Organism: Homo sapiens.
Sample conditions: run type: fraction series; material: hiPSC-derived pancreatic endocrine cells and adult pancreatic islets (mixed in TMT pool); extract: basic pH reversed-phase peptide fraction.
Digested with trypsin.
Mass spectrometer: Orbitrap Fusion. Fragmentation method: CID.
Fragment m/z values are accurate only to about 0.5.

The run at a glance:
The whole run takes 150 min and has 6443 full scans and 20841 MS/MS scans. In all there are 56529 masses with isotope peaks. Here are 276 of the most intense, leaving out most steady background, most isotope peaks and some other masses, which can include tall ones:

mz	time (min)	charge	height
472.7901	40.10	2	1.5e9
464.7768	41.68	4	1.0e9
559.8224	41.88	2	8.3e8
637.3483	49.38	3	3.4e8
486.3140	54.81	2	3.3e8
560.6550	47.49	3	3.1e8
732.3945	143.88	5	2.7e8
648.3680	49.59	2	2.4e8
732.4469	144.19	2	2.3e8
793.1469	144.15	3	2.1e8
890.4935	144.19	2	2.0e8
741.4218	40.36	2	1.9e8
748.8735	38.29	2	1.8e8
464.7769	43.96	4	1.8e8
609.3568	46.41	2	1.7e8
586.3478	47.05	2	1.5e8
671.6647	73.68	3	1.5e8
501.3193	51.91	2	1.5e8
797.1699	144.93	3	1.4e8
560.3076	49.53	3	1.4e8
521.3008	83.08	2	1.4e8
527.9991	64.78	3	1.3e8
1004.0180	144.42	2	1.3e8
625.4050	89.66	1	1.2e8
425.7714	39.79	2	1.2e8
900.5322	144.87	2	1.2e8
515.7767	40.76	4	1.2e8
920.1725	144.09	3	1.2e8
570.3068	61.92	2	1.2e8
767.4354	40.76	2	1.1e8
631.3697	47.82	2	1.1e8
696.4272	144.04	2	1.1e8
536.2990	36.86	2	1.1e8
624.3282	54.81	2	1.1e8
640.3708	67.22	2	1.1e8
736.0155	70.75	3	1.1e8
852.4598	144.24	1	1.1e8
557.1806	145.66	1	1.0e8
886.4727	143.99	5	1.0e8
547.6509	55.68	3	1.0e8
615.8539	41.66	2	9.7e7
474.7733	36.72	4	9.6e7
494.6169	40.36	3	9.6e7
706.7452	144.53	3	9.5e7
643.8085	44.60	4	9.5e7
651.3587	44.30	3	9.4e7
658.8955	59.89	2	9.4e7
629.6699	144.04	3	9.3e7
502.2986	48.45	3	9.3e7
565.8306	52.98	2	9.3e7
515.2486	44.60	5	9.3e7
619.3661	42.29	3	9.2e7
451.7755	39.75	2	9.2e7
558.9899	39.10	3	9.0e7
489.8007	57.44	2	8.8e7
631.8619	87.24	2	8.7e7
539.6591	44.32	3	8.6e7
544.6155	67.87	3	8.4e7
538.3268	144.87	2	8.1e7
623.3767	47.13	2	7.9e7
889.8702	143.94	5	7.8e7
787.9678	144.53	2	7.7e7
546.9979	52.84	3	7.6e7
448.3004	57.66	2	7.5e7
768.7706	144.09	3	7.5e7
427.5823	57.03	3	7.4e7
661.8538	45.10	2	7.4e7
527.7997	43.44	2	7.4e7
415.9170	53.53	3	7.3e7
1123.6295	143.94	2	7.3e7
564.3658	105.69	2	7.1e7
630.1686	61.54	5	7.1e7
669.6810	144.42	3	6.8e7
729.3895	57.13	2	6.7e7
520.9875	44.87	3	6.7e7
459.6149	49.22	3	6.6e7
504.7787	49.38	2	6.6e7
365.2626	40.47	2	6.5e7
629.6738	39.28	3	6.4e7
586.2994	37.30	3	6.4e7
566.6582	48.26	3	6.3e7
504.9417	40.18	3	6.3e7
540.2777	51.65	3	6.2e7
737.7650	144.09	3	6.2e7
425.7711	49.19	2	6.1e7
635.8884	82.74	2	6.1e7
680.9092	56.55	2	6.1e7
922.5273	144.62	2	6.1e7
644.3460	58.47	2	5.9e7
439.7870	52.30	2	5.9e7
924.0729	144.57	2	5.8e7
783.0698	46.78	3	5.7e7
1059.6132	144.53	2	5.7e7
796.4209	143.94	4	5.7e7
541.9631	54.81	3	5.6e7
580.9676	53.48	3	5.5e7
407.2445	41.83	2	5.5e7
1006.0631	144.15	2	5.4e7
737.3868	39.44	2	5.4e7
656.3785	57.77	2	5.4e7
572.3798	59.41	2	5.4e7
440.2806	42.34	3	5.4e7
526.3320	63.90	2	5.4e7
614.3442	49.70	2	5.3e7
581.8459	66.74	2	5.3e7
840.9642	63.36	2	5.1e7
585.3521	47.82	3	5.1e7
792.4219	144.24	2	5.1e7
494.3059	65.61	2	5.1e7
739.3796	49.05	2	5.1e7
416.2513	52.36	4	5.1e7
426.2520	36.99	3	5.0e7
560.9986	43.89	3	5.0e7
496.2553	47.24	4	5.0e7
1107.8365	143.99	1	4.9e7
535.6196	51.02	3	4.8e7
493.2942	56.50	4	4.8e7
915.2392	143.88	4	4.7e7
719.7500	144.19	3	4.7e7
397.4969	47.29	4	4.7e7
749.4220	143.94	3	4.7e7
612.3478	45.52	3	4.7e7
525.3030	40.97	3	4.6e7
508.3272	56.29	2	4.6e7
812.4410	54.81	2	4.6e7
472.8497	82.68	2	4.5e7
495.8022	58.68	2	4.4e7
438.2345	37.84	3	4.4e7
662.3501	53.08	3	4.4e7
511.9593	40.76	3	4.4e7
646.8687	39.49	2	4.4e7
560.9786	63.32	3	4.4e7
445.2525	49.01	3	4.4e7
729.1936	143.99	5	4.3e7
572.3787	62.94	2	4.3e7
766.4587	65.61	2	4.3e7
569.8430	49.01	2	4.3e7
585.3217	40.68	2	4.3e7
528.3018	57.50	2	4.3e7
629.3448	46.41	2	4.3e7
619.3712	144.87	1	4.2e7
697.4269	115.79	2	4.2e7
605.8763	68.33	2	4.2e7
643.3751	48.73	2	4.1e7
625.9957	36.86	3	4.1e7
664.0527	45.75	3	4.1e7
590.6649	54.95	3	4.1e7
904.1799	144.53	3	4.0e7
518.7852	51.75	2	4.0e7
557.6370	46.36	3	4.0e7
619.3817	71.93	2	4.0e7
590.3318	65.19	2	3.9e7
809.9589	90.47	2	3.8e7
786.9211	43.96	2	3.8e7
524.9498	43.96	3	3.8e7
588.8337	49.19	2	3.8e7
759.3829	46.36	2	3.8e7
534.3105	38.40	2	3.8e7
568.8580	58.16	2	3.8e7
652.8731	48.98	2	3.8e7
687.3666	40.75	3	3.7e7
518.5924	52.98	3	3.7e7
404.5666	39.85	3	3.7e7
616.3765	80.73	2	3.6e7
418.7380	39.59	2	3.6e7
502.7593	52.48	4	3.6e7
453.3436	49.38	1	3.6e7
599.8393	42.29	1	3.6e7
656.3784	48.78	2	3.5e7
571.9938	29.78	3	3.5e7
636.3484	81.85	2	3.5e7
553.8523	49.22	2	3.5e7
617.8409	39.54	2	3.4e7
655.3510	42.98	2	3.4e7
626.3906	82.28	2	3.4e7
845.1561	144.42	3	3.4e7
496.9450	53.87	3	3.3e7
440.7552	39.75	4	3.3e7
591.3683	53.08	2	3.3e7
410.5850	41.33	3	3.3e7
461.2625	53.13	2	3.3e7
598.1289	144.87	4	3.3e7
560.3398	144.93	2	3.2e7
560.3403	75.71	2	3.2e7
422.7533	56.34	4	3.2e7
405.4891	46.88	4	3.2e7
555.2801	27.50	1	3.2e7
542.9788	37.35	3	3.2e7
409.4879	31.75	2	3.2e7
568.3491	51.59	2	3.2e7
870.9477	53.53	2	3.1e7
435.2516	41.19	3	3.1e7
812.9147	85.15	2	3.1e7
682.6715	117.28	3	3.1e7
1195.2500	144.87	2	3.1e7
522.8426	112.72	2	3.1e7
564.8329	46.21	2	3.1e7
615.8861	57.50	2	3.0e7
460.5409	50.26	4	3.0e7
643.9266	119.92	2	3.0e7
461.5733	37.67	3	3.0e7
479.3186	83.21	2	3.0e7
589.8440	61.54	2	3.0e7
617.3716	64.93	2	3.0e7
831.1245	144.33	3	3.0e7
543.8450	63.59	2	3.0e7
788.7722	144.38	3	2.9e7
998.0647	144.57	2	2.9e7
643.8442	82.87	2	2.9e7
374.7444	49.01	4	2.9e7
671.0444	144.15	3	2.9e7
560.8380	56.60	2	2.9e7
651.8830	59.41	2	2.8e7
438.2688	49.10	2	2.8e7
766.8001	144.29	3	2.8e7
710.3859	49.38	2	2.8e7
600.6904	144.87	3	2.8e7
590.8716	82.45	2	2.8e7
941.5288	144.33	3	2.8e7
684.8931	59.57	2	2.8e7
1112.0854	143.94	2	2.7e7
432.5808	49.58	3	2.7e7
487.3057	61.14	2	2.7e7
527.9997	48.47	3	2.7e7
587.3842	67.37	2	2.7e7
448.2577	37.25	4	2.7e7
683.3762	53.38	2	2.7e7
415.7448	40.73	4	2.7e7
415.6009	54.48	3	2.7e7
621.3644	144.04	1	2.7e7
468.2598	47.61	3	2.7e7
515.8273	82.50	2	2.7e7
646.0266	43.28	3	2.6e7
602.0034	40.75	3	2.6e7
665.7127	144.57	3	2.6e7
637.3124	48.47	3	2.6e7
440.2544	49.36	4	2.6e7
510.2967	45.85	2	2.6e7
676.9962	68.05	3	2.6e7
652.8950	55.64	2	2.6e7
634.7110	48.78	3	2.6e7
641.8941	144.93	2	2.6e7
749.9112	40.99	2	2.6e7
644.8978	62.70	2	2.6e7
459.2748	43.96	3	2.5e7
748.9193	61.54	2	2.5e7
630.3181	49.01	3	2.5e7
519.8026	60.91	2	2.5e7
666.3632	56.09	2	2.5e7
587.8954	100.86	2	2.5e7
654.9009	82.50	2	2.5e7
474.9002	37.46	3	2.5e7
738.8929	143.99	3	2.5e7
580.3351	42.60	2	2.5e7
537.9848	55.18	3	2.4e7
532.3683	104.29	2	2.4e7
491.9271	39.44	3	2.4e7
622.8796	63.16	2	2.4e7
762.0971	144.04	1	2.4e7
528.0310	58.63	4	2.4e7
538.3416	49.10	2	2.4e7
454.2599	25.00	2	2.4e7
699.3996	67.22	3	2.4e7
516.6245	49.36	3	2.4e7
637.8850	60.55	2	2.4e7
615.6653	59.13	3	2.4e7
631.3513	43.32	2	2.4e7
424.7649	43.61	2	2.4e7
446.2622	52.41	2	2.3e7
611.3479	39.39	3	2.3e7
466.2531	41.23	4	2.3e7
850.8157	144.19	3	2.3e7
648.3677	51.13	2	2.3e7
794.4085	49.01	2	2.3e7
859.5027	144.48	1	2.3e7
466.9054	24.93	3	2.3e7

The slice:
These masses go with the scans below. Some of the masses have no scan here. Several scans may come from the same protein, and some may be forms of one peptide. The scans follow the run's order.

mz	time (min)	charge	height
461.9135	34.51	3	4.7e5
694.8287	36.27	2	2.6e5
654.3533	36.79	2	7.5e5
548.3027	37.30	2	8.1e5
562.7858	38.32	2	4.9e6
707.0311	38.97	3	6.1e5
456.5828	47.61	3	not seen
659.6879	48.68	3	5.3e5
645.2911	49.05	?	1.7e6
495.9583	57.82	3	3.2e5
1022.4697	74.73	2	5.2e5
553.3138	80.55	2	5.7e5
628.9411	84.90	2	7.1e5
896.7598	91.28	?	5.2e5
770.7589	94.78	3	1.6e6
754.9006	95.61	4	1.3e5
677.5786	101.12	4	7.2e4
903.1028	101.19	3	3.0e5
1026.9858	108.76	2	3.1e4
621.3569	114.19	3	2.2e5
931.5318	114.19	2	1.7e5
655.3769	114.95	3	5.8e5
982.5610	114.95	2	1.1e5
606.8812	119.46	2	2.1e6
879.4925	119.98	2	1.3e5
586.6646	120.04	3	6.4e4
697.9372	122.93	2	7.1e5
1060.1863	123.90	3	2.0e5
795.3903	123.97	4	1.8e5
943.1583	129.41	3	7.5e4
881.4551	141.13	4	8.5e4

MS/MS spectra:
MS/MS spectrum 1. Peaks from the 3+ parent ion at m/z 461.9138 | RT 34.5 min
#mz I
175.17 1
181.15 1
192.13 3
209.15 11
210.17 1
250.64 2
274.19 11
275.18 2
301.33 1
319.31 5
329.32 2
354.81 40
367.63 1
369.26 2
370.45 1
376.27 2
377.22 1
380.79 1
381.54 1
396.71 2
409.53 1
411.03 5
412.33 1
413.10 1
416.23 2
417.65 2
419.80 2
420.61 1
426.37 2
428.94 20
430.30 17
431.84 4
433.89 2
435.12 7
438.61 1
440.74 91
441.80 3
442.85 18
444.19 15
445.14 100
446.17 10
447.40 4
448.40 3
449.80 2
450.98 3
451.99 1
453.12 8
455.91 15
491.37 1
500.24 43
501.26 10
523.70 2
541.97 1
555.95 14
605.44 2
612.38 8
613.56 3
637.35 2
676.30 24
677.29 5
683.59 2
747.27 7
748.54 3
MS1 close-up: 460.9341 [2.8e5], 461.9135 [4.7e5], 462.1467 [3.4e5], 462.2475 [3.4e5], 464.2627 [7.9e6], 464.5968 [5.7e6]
Peak identities: 274.19 [y2] | 500.24 [y4] | 250.64 [y4^2] | 319.31 [y5^2] | 354.81 [y6^2] | 676.30 [b4] | 747.27 [b5] | 442.85 [b6^2] | 555.95 [b8^2] | 605.44 [b9^2] | 430.30 [b2-H2O] | 455.91 [precursor-H2O^3] | 501.26 [y4 M+1] | 677.29 [b4 M+1]
Candidates, best first:
* (tmt)-AM(ox)LDAHPEVR, 99%
From: Protein-tyrosine sulfotransferase 2 (TPST2, O60704)

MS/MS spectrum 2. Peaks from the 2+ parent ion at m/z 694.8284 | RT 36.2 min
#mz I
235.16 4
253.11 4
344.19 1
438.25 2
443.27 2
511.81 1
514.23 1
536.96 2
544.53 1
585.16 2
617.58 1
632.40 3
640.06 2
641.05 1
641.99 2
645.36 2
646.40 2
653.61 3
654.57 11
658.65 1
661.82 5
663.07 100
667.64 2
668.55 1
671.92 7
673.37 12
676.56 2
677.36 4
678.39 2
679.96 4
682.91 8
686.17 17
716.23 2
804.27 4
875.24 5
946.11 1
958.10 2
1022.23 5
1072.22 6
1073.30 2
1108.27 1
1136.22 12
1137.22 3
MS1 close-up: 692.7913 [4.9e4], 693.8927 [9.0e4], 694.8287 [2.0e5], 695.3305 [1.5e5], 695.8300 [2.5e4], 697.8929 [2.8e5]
Peak identities: 253.11 [y2] | 585.16 [y5] | 673.37 [b4] | 804.27 [b5] | 875.24 [b6] | 1022.23 [b7] | 1136.22 [b8] | 235.16 [y2-H2O] | 1137.22 [b8 M+1]
Candidates, best first:
* (tmt)-NVTEMAM(ox)NPH, 99%
From: ATP-dependent RNA helicase DDX50 (DDX50, Q9BQ39)

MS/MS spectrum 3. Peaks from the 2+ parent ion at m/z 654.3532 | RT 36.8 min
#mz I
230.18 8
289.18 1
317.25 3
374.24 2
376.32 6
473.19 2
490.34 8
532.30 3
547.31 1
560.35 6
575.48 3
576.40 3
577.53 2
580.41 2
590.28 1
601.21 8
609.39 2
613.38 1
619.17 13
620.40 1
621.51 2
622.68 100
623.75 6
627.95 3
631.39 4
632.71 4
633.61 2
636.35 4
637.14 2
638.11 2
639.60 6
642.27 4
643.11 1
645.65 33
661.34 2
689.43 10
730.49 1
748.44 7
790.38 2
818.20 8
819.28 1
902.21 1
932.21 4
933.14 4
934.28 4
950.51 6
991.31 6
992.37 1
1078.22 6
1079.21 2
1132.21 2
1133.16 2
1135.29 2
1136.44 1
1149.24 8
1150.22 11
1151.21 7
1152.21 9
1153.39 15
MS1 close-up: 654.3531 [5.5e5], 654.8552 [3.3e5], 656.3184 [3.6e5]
Peak identities: 376.32 [y1] | 490.34 [y2] | 619.17 [y3] | 748.44 [y4] | 317.25 [b1] | 374.24 [b2] | 560.35 [b3] | 689.43 [b4] | 818.20 [b5] | 532.30 [a3] | 790.38 [a5] | 645.65 [precursor-H2O^2] | 819.28 [b5 M+1]
Candidates, best first:
* (tmt)-SGWEENK(tmt), 99%
From: Pre-mRNA cleavage complex 2 protein Pcf11 (PCF11, O94913)

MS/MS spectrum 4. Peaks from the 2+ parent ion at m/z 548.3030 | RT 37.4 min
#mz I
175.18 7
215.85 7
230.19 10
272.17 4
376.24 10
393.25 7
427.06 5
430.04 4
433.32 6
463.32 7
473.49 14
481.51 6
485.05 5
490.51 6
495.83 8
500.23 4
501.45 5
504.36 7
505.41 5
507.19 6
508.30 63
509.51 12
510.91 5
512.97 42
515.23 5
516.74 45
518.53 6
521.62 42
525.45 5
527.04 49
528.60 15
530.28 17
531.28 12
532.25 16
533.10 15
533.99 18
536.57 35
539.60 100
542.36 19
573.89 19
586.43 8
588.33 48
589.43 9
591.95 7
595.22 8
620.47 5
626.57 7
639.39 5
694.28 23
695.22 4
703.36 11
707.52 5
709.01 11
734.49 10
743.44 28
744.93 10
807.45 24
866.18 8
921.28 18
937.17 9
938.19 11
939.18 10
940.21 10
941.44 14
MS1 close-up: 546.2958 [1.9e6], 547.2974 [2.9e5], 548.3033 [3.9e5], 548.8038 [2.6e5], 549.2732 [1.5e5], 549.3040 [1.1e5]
Peak identities: 175.18 [y1] | 501.45 [y4] | 588.33 [y5] | 703.36 [y6] | 393.25 [b1] | 508.30 [b2] | 595.22 [b3] | 694.28 [b4] | 807.45 [b5] | 272.17 [y2-NH3] | 539.60 [precursor-H2O^2] | 589.43 [y5 M+1] | 695.22 [b4 M+1]
Candidates, best first:
* (tmt)-YDSVINR, 98%
From: Pre-mRNA cleavage complex 2 protein Pcf11 (PCF11, O94913)

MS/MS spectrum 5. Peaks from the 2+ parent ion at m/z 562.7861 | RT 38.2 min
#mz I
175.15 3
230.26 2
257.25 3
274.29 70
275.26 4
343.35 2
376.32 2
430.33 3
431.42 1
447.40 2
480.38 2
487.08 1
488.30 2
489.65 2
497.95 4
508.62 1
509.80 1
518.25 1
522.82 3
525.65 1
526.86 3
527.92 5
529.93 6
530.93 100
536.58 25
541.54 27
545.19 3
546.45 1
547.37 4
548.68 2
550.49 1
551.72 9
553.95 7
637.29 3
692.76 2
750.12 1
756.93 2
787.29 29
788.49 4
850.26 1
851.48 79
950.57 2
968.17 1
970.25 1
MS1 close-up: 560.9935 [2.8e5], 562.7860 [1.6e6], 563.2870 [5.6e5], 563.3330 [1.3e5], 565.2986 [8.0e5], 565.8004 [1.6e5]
Peak identities: 175.15 [y1] | 274.29 [y2] | 488.30 [y4] | 637.29 [b3] | 851.48 [b5] | 950.57 [b6] | 257.25 [y2-NH3] | 553.95 [precursor-H2O^2]
Candidates, best first:
* (tmt)-M(ox)MEVDVR, 55%
* (tmt)-MM(ox)EVDVR, 40%
From: Sphingosine-1-phosphate lyase 1 (SGPL1, O95470)

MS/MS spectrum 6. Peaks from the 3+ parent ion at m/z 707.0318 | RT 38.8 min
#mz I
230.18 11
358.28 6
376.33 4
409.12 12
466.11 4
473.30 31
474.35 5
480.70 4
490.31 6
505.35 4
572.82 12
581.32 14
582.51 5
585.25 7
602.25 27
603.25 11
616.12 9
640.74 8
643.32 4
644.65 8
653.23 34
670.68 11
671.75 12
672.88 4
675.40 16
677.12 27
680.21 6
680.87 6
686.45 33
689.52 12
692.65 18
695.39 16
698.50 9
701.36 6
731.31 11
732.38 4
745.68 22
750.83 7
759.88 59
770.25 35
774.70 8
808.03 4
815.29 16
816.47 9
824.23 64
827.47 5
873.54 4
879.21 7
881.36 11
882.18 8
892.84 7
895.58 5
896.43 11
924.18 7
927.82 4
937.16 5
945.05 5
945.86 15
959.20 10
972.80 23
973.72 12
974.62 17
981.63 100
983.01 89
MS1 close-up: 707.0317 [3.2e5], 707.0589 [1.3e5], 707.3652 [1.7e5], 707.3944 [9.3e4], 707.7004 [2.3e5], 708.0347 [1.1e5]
Peak identities: 505.35 [y4] | 602.25 [y5] | 572.82 [y8^2] | 653.23 [y9^2] | 774.70 [y11^2] | 824.23 [y12^2] | 881.36 [y13^2] | 358.28 [b1] | 473.30 [b2] | 686.45 [b4] | 759.88 [b9^2] | 808.03 [b10^2] | 585.25 [y5-NH3] | 815.29 [b5 or y12-H2O^2] | 474.35 [b2 M+1] | 603.25 [y5 M+1]
Candidates, best first:
* (tmt)-QDVNEC(cam)GQK(tmt)PGLC(cam)R, 99%
From: Neurogenic locus notch homolog protein 1 (NOTCH1, P46531)

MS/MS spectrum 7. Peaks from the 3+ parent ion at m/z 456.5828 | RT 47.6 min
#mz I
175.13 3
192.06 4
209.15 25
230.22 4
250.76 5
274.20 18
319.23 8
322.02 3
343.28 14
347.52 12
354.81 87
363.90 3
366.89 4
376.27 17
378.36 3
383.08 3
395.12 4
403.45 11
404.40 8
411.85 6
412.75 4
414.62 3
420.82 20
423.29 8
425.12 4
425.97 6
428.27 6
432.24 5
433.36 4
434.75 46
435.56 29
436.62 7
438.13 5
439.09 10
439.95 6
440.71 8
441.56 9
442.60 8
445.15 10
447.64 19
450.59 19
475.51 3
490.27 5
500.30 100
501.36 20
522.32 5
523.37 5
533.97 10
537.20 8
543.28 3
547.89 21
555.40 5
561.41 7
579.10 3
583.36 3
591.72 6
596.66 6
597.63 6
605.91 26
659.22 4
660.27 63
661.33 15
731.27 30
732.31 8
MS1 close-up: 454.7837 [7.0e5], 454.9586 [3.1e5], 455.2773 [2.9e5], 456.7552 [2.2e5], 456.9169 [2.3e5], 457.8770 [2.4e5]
Compared with scan 1, this peptide measures about 15.99 Da lighter. Shared peaks include that scan's y2, y4, y5^2 and y6^2. Moved by the same mass, divided by the ion's charge: scan 1's b4 to 660.27, b5 to 731.27, b6^2 to 434.75, b8^2 to 547.89.
Peak identities: 175.13 [y1] | 274.20 [y2] | 500.30 [y4] | 319.23 [y5^2] | 354.81 [y6^2] | 432.24 [b2] | 660.27 [b4] | 731.27 [b5] | 434.75 [b6^2] | 547.89 [b8^2] | 403.45 [y3 or y7-H2O^2] | 450.59 [precursor-H2O^3] | 501.36 [y4 M+1] | 661.33 [b4 M+1] | 732.31 [b5 M+1]
Candidates, best first:
* (tmt)-AMLDAHPEVR, 99%
From: Protein-tyrosine sulfotransferase 2 (TPST2, O60704)

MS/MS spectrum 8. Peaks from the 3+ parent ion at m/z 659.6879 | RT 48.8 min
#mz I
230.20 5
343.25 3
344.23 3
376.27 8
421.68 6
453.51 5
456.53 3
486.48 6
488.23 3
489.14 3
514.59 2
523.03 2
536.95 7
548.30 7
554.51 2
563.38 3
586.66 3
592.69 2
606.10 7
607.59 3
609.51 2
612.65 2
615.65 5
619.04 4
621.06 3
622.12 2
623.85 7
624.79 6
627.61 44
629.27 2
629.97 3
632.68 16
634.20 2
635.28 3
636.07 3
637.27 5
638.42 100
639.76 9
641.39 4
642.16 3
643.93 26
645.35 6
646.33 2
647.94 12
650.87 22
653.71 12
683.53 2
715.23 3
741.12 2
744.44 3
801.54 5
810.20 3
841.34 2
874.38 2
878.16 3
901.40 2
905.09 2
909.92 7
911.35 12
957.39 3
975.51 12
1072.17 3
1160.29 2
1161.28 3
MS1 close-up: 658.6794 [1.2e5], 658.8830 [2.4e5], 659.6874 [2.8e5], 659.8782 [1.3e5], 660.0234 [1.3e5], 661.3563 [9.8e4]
Peak identities: 376.27 [y1] | 548.30 [y3] | 632.68 [y9^2] | 486.48 [b7^2] | 536.95 [b8^2] | 801.54 [b13^2] | 638.42 [b4-H2O] | 653.71 [precursor-H2O^3]
Candidates, best first:
* (tmt)-RVGNGEETPM(ox)IGDK(tmt), 90%
From: Peptidyl-prolyl cis-trans isomerase FKBP5 (FKBP5, Q13451)

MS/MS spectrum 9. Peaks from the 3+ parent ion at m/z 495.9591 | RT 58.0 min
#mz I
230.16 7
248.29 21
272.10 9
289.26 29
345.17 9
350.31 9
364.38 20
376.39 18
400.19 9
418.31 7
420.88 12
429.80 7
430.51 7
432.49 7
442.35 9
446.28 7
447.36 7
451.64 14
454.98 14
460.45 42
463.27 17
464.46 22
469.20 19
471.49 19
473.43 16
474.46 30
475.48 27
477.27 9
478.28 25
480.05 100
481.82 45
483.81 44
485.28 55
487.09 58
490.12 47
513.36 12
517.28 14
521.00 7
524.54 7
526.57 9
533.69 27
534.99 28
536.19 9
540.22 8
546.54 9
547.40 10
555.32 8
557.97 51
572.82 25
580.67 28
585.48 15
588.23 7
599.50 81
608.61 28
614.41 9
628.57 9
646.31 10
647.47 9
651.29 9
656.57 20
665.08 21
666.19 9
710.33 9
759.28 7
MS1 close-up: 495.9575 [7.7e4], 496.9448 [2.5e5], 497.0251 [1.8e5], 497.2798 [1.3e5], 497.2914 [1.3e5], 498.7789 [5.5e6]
Peak identities: 289.26 [y2] | 418.31 [y3] | 517.28 [y4] | 646.31 [y5] | 759.28 [y6] | 364.38 [b4^2] | 420.88 [b5^2] | 485.28 [b6^2] | 534.99 [b7^2] | 599.50 [b8^2] | 656.57 [b9^2] | 490.12 [precursor-H2O^3]
Candidates, best first:
* (tmt)-RIVELEVENR, 98%
From: Microtubule cross-linking factor 2 (MTCL2, O94964)

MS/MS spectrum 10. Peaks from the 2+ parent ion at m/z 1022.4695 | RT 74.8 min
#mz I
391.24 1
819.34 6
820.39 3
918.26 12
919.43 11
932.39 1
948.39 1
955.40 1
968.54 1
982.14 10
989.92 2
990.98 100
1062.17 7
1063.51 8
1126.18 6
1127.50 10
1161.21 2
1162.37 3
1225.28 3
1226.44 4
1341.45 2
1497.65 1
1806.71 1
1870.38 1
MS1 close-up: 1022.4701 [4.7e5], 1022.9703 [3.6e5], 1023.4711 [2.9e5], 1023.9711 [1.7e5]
Peak identities: 819.34 [y7] | 918.26 [y8] | 1126.18 [b8] | 1225.28 [b9] | 1162.37 [y10-H2O] | 820.39 [y7 M+1]
Candidates, best first:
* (tmt)-GNM(ox)GVC(cam)FDVPTTESER, 60%
From: ATP-dependent RNA helicase DDX50 (DDX50, Q9BQ39), if the peptide is right

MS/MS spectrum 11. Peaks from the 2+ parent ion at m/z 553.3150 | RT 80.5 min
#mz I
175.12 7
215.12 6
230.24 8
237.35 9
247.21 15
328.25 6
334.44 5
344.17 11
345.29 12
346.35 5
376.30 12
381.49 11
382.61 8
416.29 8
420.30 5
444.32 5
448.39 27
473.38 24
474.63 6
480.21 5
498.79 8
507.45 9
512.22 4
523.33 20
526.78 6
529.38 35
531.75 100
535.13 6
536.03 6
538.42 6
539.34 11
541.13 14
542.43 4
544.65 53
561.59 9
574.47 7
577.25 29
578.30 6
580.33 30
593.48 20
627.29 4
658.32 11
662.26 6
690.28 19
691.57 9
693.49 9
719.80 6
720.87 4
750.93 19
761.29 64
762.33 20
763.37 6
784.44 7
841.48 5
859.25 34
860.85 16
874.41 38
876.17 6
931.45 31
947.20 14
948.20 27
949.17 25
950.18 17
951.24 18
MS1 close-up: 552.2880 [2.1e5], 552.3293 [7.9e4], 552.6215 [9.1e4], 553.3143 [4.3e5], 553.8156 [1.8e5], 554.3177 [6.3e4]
Peak identities: 175.12 [y1] | 345.29 [y3] | 416.29 [y4] | 529.38 [y5] | 658.32 [y6] | 448.39 [b2] | 577.25 [b3] | 690.28 [b4] | 761.29 [b5] | 931.45 [b7] | 328.25 [y3-NH3] | 512.22 [y5-NH3] | 420.30 [a2] | 544.65 [precursor-H2O^2] | 578.30 [b3 M+1] | 762.33 [b5 M+1]
Candidates, best first:
* (tmt)-AM(ox)ELAVAR, 99%
From: Coiled-coil domain-containing protein 40 (CCDC40, Q4G0X9)

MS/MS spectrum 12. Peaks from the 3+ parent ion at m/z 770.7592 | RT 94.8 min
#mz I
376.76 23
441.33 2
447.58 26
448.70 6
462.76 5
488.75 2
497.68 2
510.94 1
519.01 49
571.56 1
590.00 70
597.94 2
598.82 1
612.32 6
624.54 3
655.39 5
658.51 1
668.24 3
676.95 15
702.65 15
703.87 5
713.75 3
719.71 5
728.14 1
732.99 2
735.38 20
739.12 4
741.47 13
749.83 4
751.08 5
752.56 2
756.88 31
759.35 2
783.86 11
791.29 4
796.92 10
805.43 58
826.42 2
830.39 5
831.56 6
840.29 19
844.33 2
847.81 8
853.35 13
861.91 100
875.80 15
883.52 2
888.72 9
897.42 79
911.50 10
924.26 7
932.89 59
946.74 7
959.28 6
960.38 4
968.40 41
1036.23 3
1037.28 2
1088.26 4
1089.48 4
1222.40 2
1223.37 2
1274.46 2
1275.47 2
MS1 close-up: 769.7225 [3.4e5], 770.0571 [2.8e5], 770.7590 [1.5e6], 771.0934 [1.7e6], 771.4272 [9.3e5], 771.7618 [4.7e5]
Peak identities: no ion series assigned
Candidates, best first: unknown

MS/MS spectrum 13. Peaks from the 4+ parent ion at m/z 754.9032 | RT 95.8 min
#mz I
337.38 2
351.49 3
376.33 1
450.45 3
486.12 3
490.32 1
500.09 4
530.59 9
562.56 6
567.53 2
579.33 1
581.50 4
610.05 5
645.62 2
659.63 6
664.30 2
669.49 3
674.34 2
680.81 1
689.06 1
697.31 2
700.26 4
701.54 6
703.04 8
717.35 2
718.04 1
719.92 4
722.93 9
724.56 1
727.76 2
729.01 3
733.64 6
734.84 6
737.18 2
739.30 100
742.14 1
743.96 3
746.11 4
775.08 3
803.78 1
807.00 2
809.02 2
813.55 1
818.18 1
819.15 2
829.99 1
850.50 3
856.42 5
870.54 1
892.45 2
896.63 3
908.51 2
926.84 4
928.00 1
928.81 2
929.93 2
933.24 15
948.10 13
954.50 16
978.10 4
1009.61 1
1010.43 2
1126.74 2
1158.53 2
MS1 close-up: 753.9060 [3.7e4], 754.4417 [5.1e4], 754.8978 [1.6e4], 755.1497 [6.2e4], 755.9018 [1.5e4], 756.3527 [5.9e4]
Peak identities: 807.00 [y10^2] | 1158.53 [y17^2] | 450.45 [b4^2] | 581.50 [b6^2] | 610.05 [b7^2] | 659.63 [b8^2] | 703.04 [b9^2]
Candidates, best first:
* (tmt)-NK(tmt)PTVYGVSPNYDK(tmt)WEM(ox)ER, 98%
From: Tyrosine-protein kinase ABL1 (ABL1, P00519)

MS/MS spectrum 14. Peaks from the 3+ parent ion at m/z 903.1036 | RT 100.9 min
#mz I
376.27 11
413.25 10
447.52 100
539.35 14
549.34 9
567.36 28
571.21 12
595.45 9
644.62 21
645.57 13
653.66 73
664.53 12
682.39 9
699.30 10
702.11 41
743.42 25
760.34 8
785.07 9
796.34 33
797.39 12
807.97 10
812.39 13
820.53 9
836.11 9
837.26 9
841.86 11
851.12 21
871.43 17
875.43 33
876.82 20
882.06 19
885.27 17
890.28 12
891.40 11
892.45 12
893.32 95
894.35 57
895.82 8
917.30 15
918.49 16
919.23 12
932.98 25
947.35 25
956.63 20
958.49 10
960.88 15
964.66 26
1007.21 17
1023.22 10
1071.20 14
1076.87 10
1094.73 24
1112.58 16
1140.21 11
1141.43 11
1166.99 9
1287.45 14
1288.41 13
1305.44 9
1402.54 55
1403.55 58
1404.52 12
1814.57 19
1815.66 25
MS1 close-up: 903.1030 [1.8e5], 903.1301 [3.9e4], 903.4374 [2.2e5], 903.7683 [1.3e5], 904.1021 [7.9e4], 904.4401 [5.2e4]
Peak identities: 376.27 [y1] | 699.30 [y3] | 796.34 [y4] | 893.32 [y5] | 447.52 [y5^2] | 1007.21 [y6] | 1305.44 [y9] | 653.66 [y9^2] | 1071.20 [y16^2] | 567.36 [b3] | 1287.45 [b9] | 1402.54 [b10] | 702.11 [b10^2] | 851.12 [b13^2] | 1814.57 [b14] | 956.63 [b15^2] | 1166.99 [b18^2] | 875.43 [y5-H2O] | 1403.55 [y10-NH3] | 549.34 [b3-H2O] | 841.86 [b13-H2O^2] | 947.35 [b15-H2O^2] | 539.35 [y2 or a3] | 797.39 [y4 M+1] | 894.35 [y5 M+1] | 1288.41 [b9 M+1] | 1404.52 [y10-NH3 M+1] | 1815.66 [b14 M+1]
Candidates, best first:
* (tmt)-HSIPSEMEFDPNSNPPC(cam)YK(tmt), 99%
From: DNA-directed RNA polymerase II subunit RPB7 (POLR2G, P62487)

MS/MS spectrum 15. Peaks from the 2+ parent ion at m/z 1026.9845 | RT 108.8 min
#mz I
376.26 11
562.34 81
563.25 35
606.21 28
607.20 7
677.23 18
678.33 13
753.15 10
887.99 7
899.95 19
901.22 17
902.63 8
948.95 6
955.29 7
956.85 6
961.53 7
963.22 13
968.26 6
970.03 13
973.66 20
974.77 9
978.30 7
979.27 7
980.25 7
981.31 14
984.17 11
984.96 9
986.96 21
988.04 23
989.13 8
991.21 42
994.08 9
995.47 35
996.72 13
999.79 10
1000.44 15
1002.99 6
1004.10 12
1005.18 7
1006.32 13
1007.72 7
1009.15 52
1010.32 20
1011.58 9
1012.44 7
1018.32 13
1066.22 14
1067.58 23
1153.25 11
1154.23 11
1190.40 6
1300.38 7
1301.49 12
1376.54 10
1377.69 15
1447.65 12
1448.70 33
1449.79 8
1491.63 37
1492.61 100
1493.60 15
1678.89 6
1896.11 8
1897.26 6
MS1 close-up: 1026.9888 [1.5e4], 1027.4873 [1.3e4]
Peak identities: 376.26 [y1] | 562.34 [y3] | 677.23 [y4] | 1153.25 [y8] | 1300.38 [y9] | 1447.65 [y10] | 606.21 [b3] | 753.15 [b4] | 1376.54 [b9] | 1491.63 [b10] | 1066.22 [y7 or b7-H2O] | 563.25 [y3 M+1] | 607.20 [b3 M+1]
Candidates, best first:
* (tmt)-TC(cam)DFFSPYEN(deam)GEK(tmt), 99%
From: N-alpha-acetyltransferase 16, NatA auxiliary subunit (NAA16, Q6N069)

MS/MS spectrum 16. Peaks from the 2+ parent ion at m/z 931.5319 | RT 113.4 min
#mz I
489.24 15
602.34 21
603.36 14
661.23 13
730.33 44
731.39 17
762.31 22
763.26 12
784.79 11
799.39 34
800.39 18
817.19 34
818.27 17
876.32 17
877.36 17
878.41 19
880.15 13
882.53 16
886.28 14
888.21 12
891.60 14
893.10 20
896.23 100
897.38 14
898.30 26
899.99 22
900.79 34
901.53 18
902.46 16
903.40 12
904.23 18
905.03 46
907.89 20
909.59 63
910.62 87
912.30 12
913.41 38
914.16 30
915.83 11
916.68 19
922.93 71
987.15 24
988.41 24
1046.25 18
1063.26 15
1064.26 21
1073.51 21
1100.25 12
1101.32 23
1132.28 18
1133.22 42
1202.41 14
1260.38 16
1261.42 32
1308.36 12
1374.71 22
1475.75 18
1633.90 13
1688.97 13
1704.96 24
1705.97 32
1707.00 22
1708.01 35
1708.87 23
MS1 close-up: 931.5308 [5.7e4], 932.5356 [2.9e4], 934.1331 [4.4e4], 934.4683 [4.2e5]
Peak identities: 661.23 [y7] | 762.31 [y8] | 1132.28 [y12] | 1260.38 [y13] | 489.24 [b3] | 602.34 [b4] | 730.33 [b5] | 817.19 [b6] | 799.39 [b6-H2O] | 912.30 [b7-H2O] | 913.41 [b7-NH3] | 731.39 [b5 M+1] | 763.26 [y8 M+1] | 818.27 [b6 M+1]
Candidates, best first:
* (tmt)-GTTLQSLGLTGGSATIR, 90%
From: Tether containing UBX domain for GLUT4 (ASPSCR1, Q9BZE9)

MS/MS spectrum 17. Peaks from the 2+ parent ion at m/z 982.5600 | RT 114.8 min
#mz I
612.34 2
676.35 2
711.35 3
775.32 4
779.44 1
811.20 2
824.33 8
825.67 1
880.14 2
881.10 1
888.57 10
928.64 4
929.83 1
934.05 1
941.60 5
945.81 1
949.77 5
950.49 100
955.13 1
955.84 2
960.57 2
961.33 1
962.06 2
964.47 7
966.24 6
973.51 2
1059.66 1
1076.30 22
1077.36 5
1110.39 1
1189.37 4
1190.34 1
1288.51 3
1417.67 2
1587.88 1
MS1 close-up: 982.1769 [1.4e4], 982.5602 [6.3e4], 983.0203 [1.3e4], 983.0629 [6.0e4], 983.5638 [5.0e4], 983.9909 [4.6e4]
Peak identities: 1076.30 [y8] | 1288.51 [y10] | 1417.67 [y11] | 676.35 [b4] | 775.32 [b5] | 888.57 [b6] | 973.51 [precursor-H2O^2] | 1077.36 [y8 M+1]
Candidates, best first:
* (tmt)-M(ox)GLEVIPVTSTTNK(tmt), 99%
From: Pre-mRNA 3'-end-processing factor FIP1 (FIP1L1, Q6UN15)

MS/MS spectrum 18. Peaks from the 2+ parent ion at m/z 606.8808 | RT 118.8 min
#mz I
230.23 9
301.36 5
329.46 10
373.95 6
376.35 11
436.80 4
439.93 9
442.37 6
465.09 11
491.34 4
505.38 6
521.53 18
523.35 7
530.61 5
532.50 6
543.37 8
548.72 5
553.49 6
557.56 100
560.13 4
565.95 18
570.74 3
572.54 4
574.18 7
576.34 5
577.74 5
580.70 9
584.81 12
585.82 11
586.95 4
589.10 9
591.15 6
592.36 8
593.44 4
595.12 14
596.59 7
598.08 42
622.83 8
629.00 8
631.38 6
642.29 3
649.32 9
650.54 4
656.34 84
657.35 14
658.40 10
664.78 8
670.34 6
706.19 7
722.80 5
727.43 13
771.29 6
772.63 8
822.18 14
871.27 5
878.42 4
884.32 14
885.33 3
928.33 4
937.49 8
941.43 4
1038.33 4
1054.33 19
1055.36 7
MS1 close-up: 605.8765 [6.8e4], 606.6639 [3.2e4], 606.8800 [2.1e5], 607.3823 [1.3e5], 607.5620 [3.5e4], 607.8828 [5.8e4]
Peak identities: 543.37 [y5] | 656.34 [y6] | 771.29 [y7] | 884.32 [y8] | 442.37 [b2] | 557.56 [b3] | 670.34 [b4] | 727.43 [b5] | 937.49 [b7] | 598.08 [precursor-H2O^2] | 657.35 [y6 M+1] | 885.33 [y8 M+1]
Candidates, best first:
* (tmt)-VLDLGPITR, 99%
From: Isoform Alpha of Pancreatic secretory granule membrane major glycoprotein GP2 (GP2, P55259-3) (or a close relative)

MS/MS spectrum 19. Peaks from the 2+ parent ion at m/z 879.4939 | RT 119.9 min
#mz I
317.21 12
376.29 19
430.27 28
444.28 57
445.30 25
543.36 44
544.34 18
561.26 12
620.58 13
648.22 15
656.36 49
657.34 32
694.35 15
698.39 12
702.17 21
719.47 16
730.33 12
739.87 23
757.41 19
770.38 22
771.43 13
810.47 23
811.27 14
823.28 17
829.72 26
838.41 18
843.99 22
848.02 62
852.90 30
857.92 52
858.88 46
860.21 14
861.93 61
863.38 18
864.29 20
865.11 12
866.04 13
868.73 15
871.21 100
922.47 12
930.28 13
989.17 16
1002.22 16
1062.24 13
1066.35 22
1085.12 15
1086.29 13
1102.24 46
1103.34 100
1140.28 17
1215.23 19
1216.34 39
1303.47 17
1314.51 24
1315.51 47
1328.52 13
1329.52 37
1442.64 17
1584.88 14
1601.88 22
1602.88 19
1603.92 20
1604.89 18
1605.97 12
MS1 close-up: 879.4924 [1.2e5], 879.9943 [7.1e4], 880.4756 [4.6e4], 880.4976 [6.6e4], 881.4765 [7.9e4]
Peak identities: 444.28 [y4] | 757.41 [y7] | 1102.24 [y10] | 1328.52 [y12] | 317.21 [b1] | 430.27 [b2] | 543.36 [b3] | 770.38 [b5] | 930.28 [b6] | 1314.51 [b10] | 656.36 [y6 or b4] | 871.21 [precursor-NH3^2] | 544.34 [b3 M+1] | 771.43 [b5 M+1]
Candidates, best first:
* (tmt)-SILLNC(cam)ATPDAVVR, 99%
From: E3 ubiquitin-protein ligase RNF213 (RNF213, Q63HN8)

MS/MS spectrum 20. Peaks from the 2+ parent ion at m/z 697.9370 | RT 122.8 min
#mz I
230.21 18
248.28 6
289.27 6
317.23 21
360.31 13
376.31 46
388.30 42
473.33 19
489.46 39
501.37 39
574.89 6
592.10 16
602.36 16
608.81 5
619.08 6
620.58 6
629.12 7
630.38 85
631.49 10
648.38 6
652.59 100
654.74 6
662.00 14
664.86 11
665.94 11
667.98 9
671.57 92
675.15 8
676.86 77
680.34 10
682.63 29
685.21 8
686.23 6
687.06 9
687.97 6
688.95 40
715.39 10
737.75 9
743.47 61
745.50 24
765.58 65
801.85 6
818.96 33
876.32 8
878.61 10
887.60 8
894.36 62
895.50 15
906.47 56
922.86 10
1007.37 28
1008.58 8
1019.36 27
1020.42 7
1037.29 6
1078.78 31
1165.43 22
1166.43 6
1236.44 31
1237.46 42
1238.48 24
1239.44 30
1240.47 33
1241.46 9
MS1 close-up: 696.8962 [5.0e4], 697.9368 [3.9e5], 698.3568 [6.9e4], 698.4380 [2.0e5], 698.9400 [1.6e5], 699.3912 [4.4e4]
Peak identities: 376.31 [y1] | 489.46 [y2] | 652.59 [y3] | 765.58 [y4] | 894.36 [y5] | 1078.78 [y7] | 317.23 [b1] | 388.30 [b2] | 501.37 [b3] | 630.38 [b4] | 743.47 [b5] | 906.47 [b6] | 289.27 [a1] | 360.31 [a2] | 473.33 [a3] | 602.36 [a4] | 688.95 [precursor-H2O^2] | 631.49 [b4 M+1] | 895.50 [y5 M+1]
Candidates, best first:
* (tmt)-SAIEIYLK(tmt), 99%
From: N-alpha-acetyltransferase 16, NatA auxiliary subunit (NAA16, Q6N069)

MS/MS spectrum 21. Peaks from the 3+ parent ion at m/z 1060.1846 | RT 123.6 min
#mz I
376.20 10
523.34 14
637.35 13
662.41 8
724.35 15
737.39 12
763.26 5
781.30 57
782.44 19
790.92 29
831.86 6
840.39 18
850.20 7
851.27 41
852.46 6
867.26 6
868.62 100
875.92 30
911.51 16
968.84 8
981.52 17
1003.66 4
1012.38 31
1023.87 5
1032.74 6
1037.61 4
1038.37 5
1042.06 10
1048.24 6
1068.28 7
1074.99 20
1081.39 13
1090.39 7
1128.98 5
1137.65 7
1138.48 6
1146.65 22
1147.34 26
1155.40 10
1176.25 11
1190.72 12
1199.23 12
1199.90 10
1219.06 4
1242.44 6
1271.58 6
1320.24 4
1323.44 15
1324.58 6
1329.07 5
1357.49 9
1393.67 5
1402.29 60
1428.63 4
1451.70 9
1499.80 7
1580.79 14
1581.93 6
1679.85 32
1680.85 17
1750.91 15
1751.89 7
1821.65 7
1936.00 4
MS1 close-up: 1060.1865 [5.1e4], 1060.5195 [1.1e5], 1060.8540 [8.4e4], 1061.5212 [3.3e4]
Peak identities: 376.20 [y1] | 523.34 [y2] | 637.35 [y3] | 724.35 [y4] | 781.30 [y5] | 868.62 [y6] | 981.52 [y7] | 1155.40 [y9] | 1242.44 [y10] | 1357.49 [y11] | 1428.63 [y12] | 1499.80 [y13] | 737.39 [b4] | 851.27 [b5] | 1323.44 [b9] | 1451.70 [b10] | 1580.79 [b11] | 1679.85 [b12] | 840.39 [b12^2] | 1750.91 [b13] | 875.92 [b13^2] | 1821.65 [b14] | 911.51 [b14^2] | 968.84 [b15^2] | 1012.38 [b16^2] | 1199.90 [b20^2] | 1271.58 [b22^2] | 1402.29 [b24^2] | 763.26 [y5-H2O] | 1137.65 [y9-H2O] | 1003.66 [b16-H2O^2] | 1090.39 [b18-H2O^2] | 1147.34 [b19-H2O^2] | 1190.72 [b20-H2O^2] | 1219.06 [b21-H2O^2] | 790.92 [y14-H2O^2 or b11^2] | 782.44 [y5 M+1] | 852.46 [b5 M+1] | 1324.58 [b9 M+1] | 1581.93 [b11 M+1] | 1680.85 [b12 M+1] | 1751.89 [b13 M+1]
Candidates, best first:
* (tmt)-YTNENPNNFQEVAADSSSISGSNFK(tmt), 99%
From: Pancreatic triacylglycerol lipase (PNLIP, P16233)

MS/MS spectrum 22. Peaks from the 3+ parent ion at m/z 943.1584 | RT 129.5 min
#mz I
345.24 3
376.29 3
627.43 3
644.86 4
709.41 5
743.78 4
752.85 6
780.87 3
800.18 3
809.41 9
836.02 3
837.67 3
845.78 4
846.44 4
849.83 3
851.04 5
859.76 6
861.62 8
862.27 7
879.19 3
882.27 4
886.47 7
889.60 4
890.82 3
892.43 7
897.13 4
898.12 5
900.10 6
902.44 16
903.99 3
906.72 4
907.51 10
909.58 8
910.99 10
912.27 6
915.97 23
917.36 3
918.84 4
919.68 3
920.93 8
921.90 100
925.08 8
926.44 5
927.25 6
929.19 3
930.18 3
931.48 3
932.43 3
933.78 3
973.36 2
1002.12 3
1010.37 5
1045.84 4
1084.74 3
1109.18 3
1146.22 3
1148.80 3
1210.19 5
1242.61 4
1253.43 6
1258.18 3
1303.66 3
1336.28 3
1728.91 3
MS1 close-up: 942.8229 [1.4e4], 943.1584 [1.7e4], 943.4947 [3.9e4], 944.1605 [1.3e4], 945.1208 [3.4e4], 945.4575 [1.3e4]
Peak identities: 882.27 [y7] | 1010.37 [y8] | 345.24 [b1] | 644.86 [b7^2] | 709.41 [b8^2] | 809.41 [b10^2] | 909.58 [b12^2]
Candidates, best first:
* (tmt)-DSLEK(tmt)QEESITVQTM(ox)MNTLR, 45%
* (tmt)-DSLEK(tmt)QEESITVQTMM(ox)NTLR, 45%
From: Secernin-1 (SCRN1, Q12765)

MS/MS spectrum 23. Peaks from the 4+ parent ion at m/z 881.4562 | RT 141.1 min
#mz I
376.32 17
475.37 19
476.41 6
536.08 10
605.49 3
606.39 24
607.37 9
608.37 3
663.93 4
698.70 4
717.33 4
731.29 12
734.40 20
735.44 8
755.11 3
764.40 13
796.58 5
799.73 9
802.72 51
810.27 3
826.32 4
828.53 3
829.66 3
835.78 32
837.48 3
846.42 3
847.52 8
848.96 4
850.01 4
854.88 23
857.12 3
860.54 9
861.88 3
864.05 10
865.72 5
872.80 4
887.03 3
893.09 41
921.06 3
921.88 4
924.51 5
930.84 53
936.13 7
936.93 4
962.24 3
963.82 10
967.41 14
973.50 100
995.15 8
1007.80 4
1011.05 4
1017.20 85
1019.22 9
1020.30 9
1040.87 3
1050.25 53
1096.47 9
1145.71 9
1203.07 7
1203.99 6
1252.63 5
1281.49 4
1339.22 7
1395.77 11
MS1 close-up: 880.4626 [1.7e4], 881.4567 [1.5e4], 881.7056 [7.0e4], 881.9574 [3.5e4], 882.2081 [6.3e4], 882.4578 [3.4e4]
Peak identities: 376.32 [y1] | 475.37 [y2] | 606.39 [y3] | 734.40 [y4] | 847.52 [y5] | 963.82 [y15^2] | 536.08 [b6^2] | 1395.77 [b9] | 799.73 [b11^2] | 864.05 [b12^2] | 995.15 [b14^2] | 1096.47 [b16^2] | 731.29 [b16^3] | 1145.71 [b17^2] | 764.40 [b17^3] | 1203.07 [b18^2] | 802.72 [b18^3] | 1252.63 [b19^2] | 835.78 [b19^3] | 893.09 [b21^3] | 930.84 [b22^3] | 973.50 [b23^3] | 1017.20 [b24^3] | 1050.25 [b25^3] | 476.41 [y2 M+1] | 607.37 [y3 M+1] | 735.44 [y4 M+1]
Candidates, best first:
* (tmt)-GTLK(tmt)PDSTHSN(deam)EFDSDVDVGDLQMVK(tmt), 80%
From: Pancreatic triacylglycerol lipase (PNLIP, P16233), if the peptide is right

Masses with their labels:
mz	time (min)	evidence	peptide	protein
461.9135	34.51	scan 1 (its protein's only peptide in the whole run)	(tmt)-AM(ox)LDAHPEVR	TPST2 (rests on one peptide)
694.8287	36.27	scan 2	(tmt)-NVTEMAM(ox)NPH	DDX50
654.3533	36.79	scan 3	(tmt)-SGWEENK(tmt)	PCF11
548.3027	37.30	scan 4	(tmt)-YDSVINR	PCF11
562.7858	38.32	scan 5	(tmt)-M(ox)MEVDVR (site uncertain)	SGPL1
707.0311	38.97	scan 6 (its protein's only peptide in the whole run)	(tmt)-QDVNEC(cam)GQK(tmt)PGLC(cam)R	NOTCH1 (rests on one peptide)
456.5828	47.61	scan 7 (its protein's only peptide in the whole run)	(tmt)-AMLDAHPEVR	TPST2 (rests on one peptide)
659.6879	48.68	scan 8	(tmt)-RVGNGEETPM(ox)IGDK(tmt)	FKBP5
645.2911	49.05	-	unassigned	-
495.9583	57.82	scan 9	(tmt)-RIVELEVENR	MTCL2
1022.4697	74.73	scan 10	(tmt)-GNM(ox)GVC(cam)FDVPTTESER (uncertain)	DDX50, if the peptide is right
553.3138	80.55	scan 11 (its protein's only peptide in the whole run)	(tmt)-AM(ox)ELAVAR	CCDC40 (rests on one peptide)
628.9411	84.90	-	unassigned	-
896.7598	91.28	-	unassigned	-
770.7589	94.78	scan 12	unassigned	-
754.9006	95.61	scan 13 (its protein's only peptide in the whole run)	(tmt)-NK(tmt)PTVYGVSPNYDK(tmt)WEM(ox)ER	ABL1 (rests on one peptide)
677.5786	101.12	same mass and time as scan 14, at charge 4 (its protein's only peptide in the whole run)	(tmt)-HSIPSEMEFDPNSNPPC(cam)YK(tmt)	POLR2G (rests on one peptide)
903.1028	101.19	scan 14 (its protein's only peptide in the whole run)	(tmt)-HSIPSEMEFDPNSNPPC(cam)YK(tmt)	POLR2G (rests on one peptide)
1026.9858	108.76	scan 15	(tmt)-TC(cam)DFFSPYEN(deam)GEK(tmt)	NAA16
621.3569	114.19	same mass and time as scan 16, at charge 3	(tmt)-GTTLQSLGLTGGSATIR	ASPSCR1
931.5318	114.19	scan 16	(tmt)-GTTLQSLGLTGGSATIR	ASPSCR1
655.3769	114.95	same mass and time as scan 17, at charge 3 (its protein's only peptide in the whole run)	(tmt)-M(ox)GLEVIPVTSTTNK(tmt)	FIP1L1 (rests on one peptide)
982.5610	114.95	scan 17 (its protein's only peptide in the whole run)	(tmt)-M(ox)GLEVIPVTSTTNK(tmt)	FIP1L1 (rests on one peptide)
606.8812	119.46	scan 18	(tmt)-VLDLGPITR	GP2 (or a close relative)
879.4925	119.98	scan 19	(tmt)-SILLNC(cam)ATPDAVVR	RNF213
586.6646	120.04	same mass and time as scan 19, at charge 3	(tmt)-SILLNC(cam)ATPDAVVR	RNF213
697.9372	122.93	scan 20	(tmt)-SAIEIYLK(tmt)	NAA16
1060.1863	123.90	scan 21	(tmt)-YTNENPNNFQEVAADSSSISGSNFK(tmt)	PNLIP
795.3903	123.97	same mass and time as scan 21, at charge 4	(tmt)-YTNENPNNFQEVAADSSSISGSNFK(tmt)	PNLIP
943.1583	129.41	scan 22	(tmt)-DSLEK(tmt)QEESITVQTM(ox)MNTLR (site uncertain)	SCRN1
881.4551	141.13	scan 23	(tmt)-GTLK(tmt)PDSTHSN(deam)EFDSDVDVGDLQMVK(tmt) (uncertain)	PNLIP, if the peptide is right

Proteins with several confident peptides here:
- Scans 3 and 4: 2 peptides of Pre-mRNA cleavage complex 2 protein Pcf11 (PCF11, O94913). These scans cover residues 599-605 and 1330-1336 of its 1555 residues.
- Scans 15 and 20: 2 peptides of N-alpha-acetyltransferase 16, NatA auxiliary subunit (NAA16, Q6N069). These scans cover residues 355-367 and 560-567 of its 864 residues.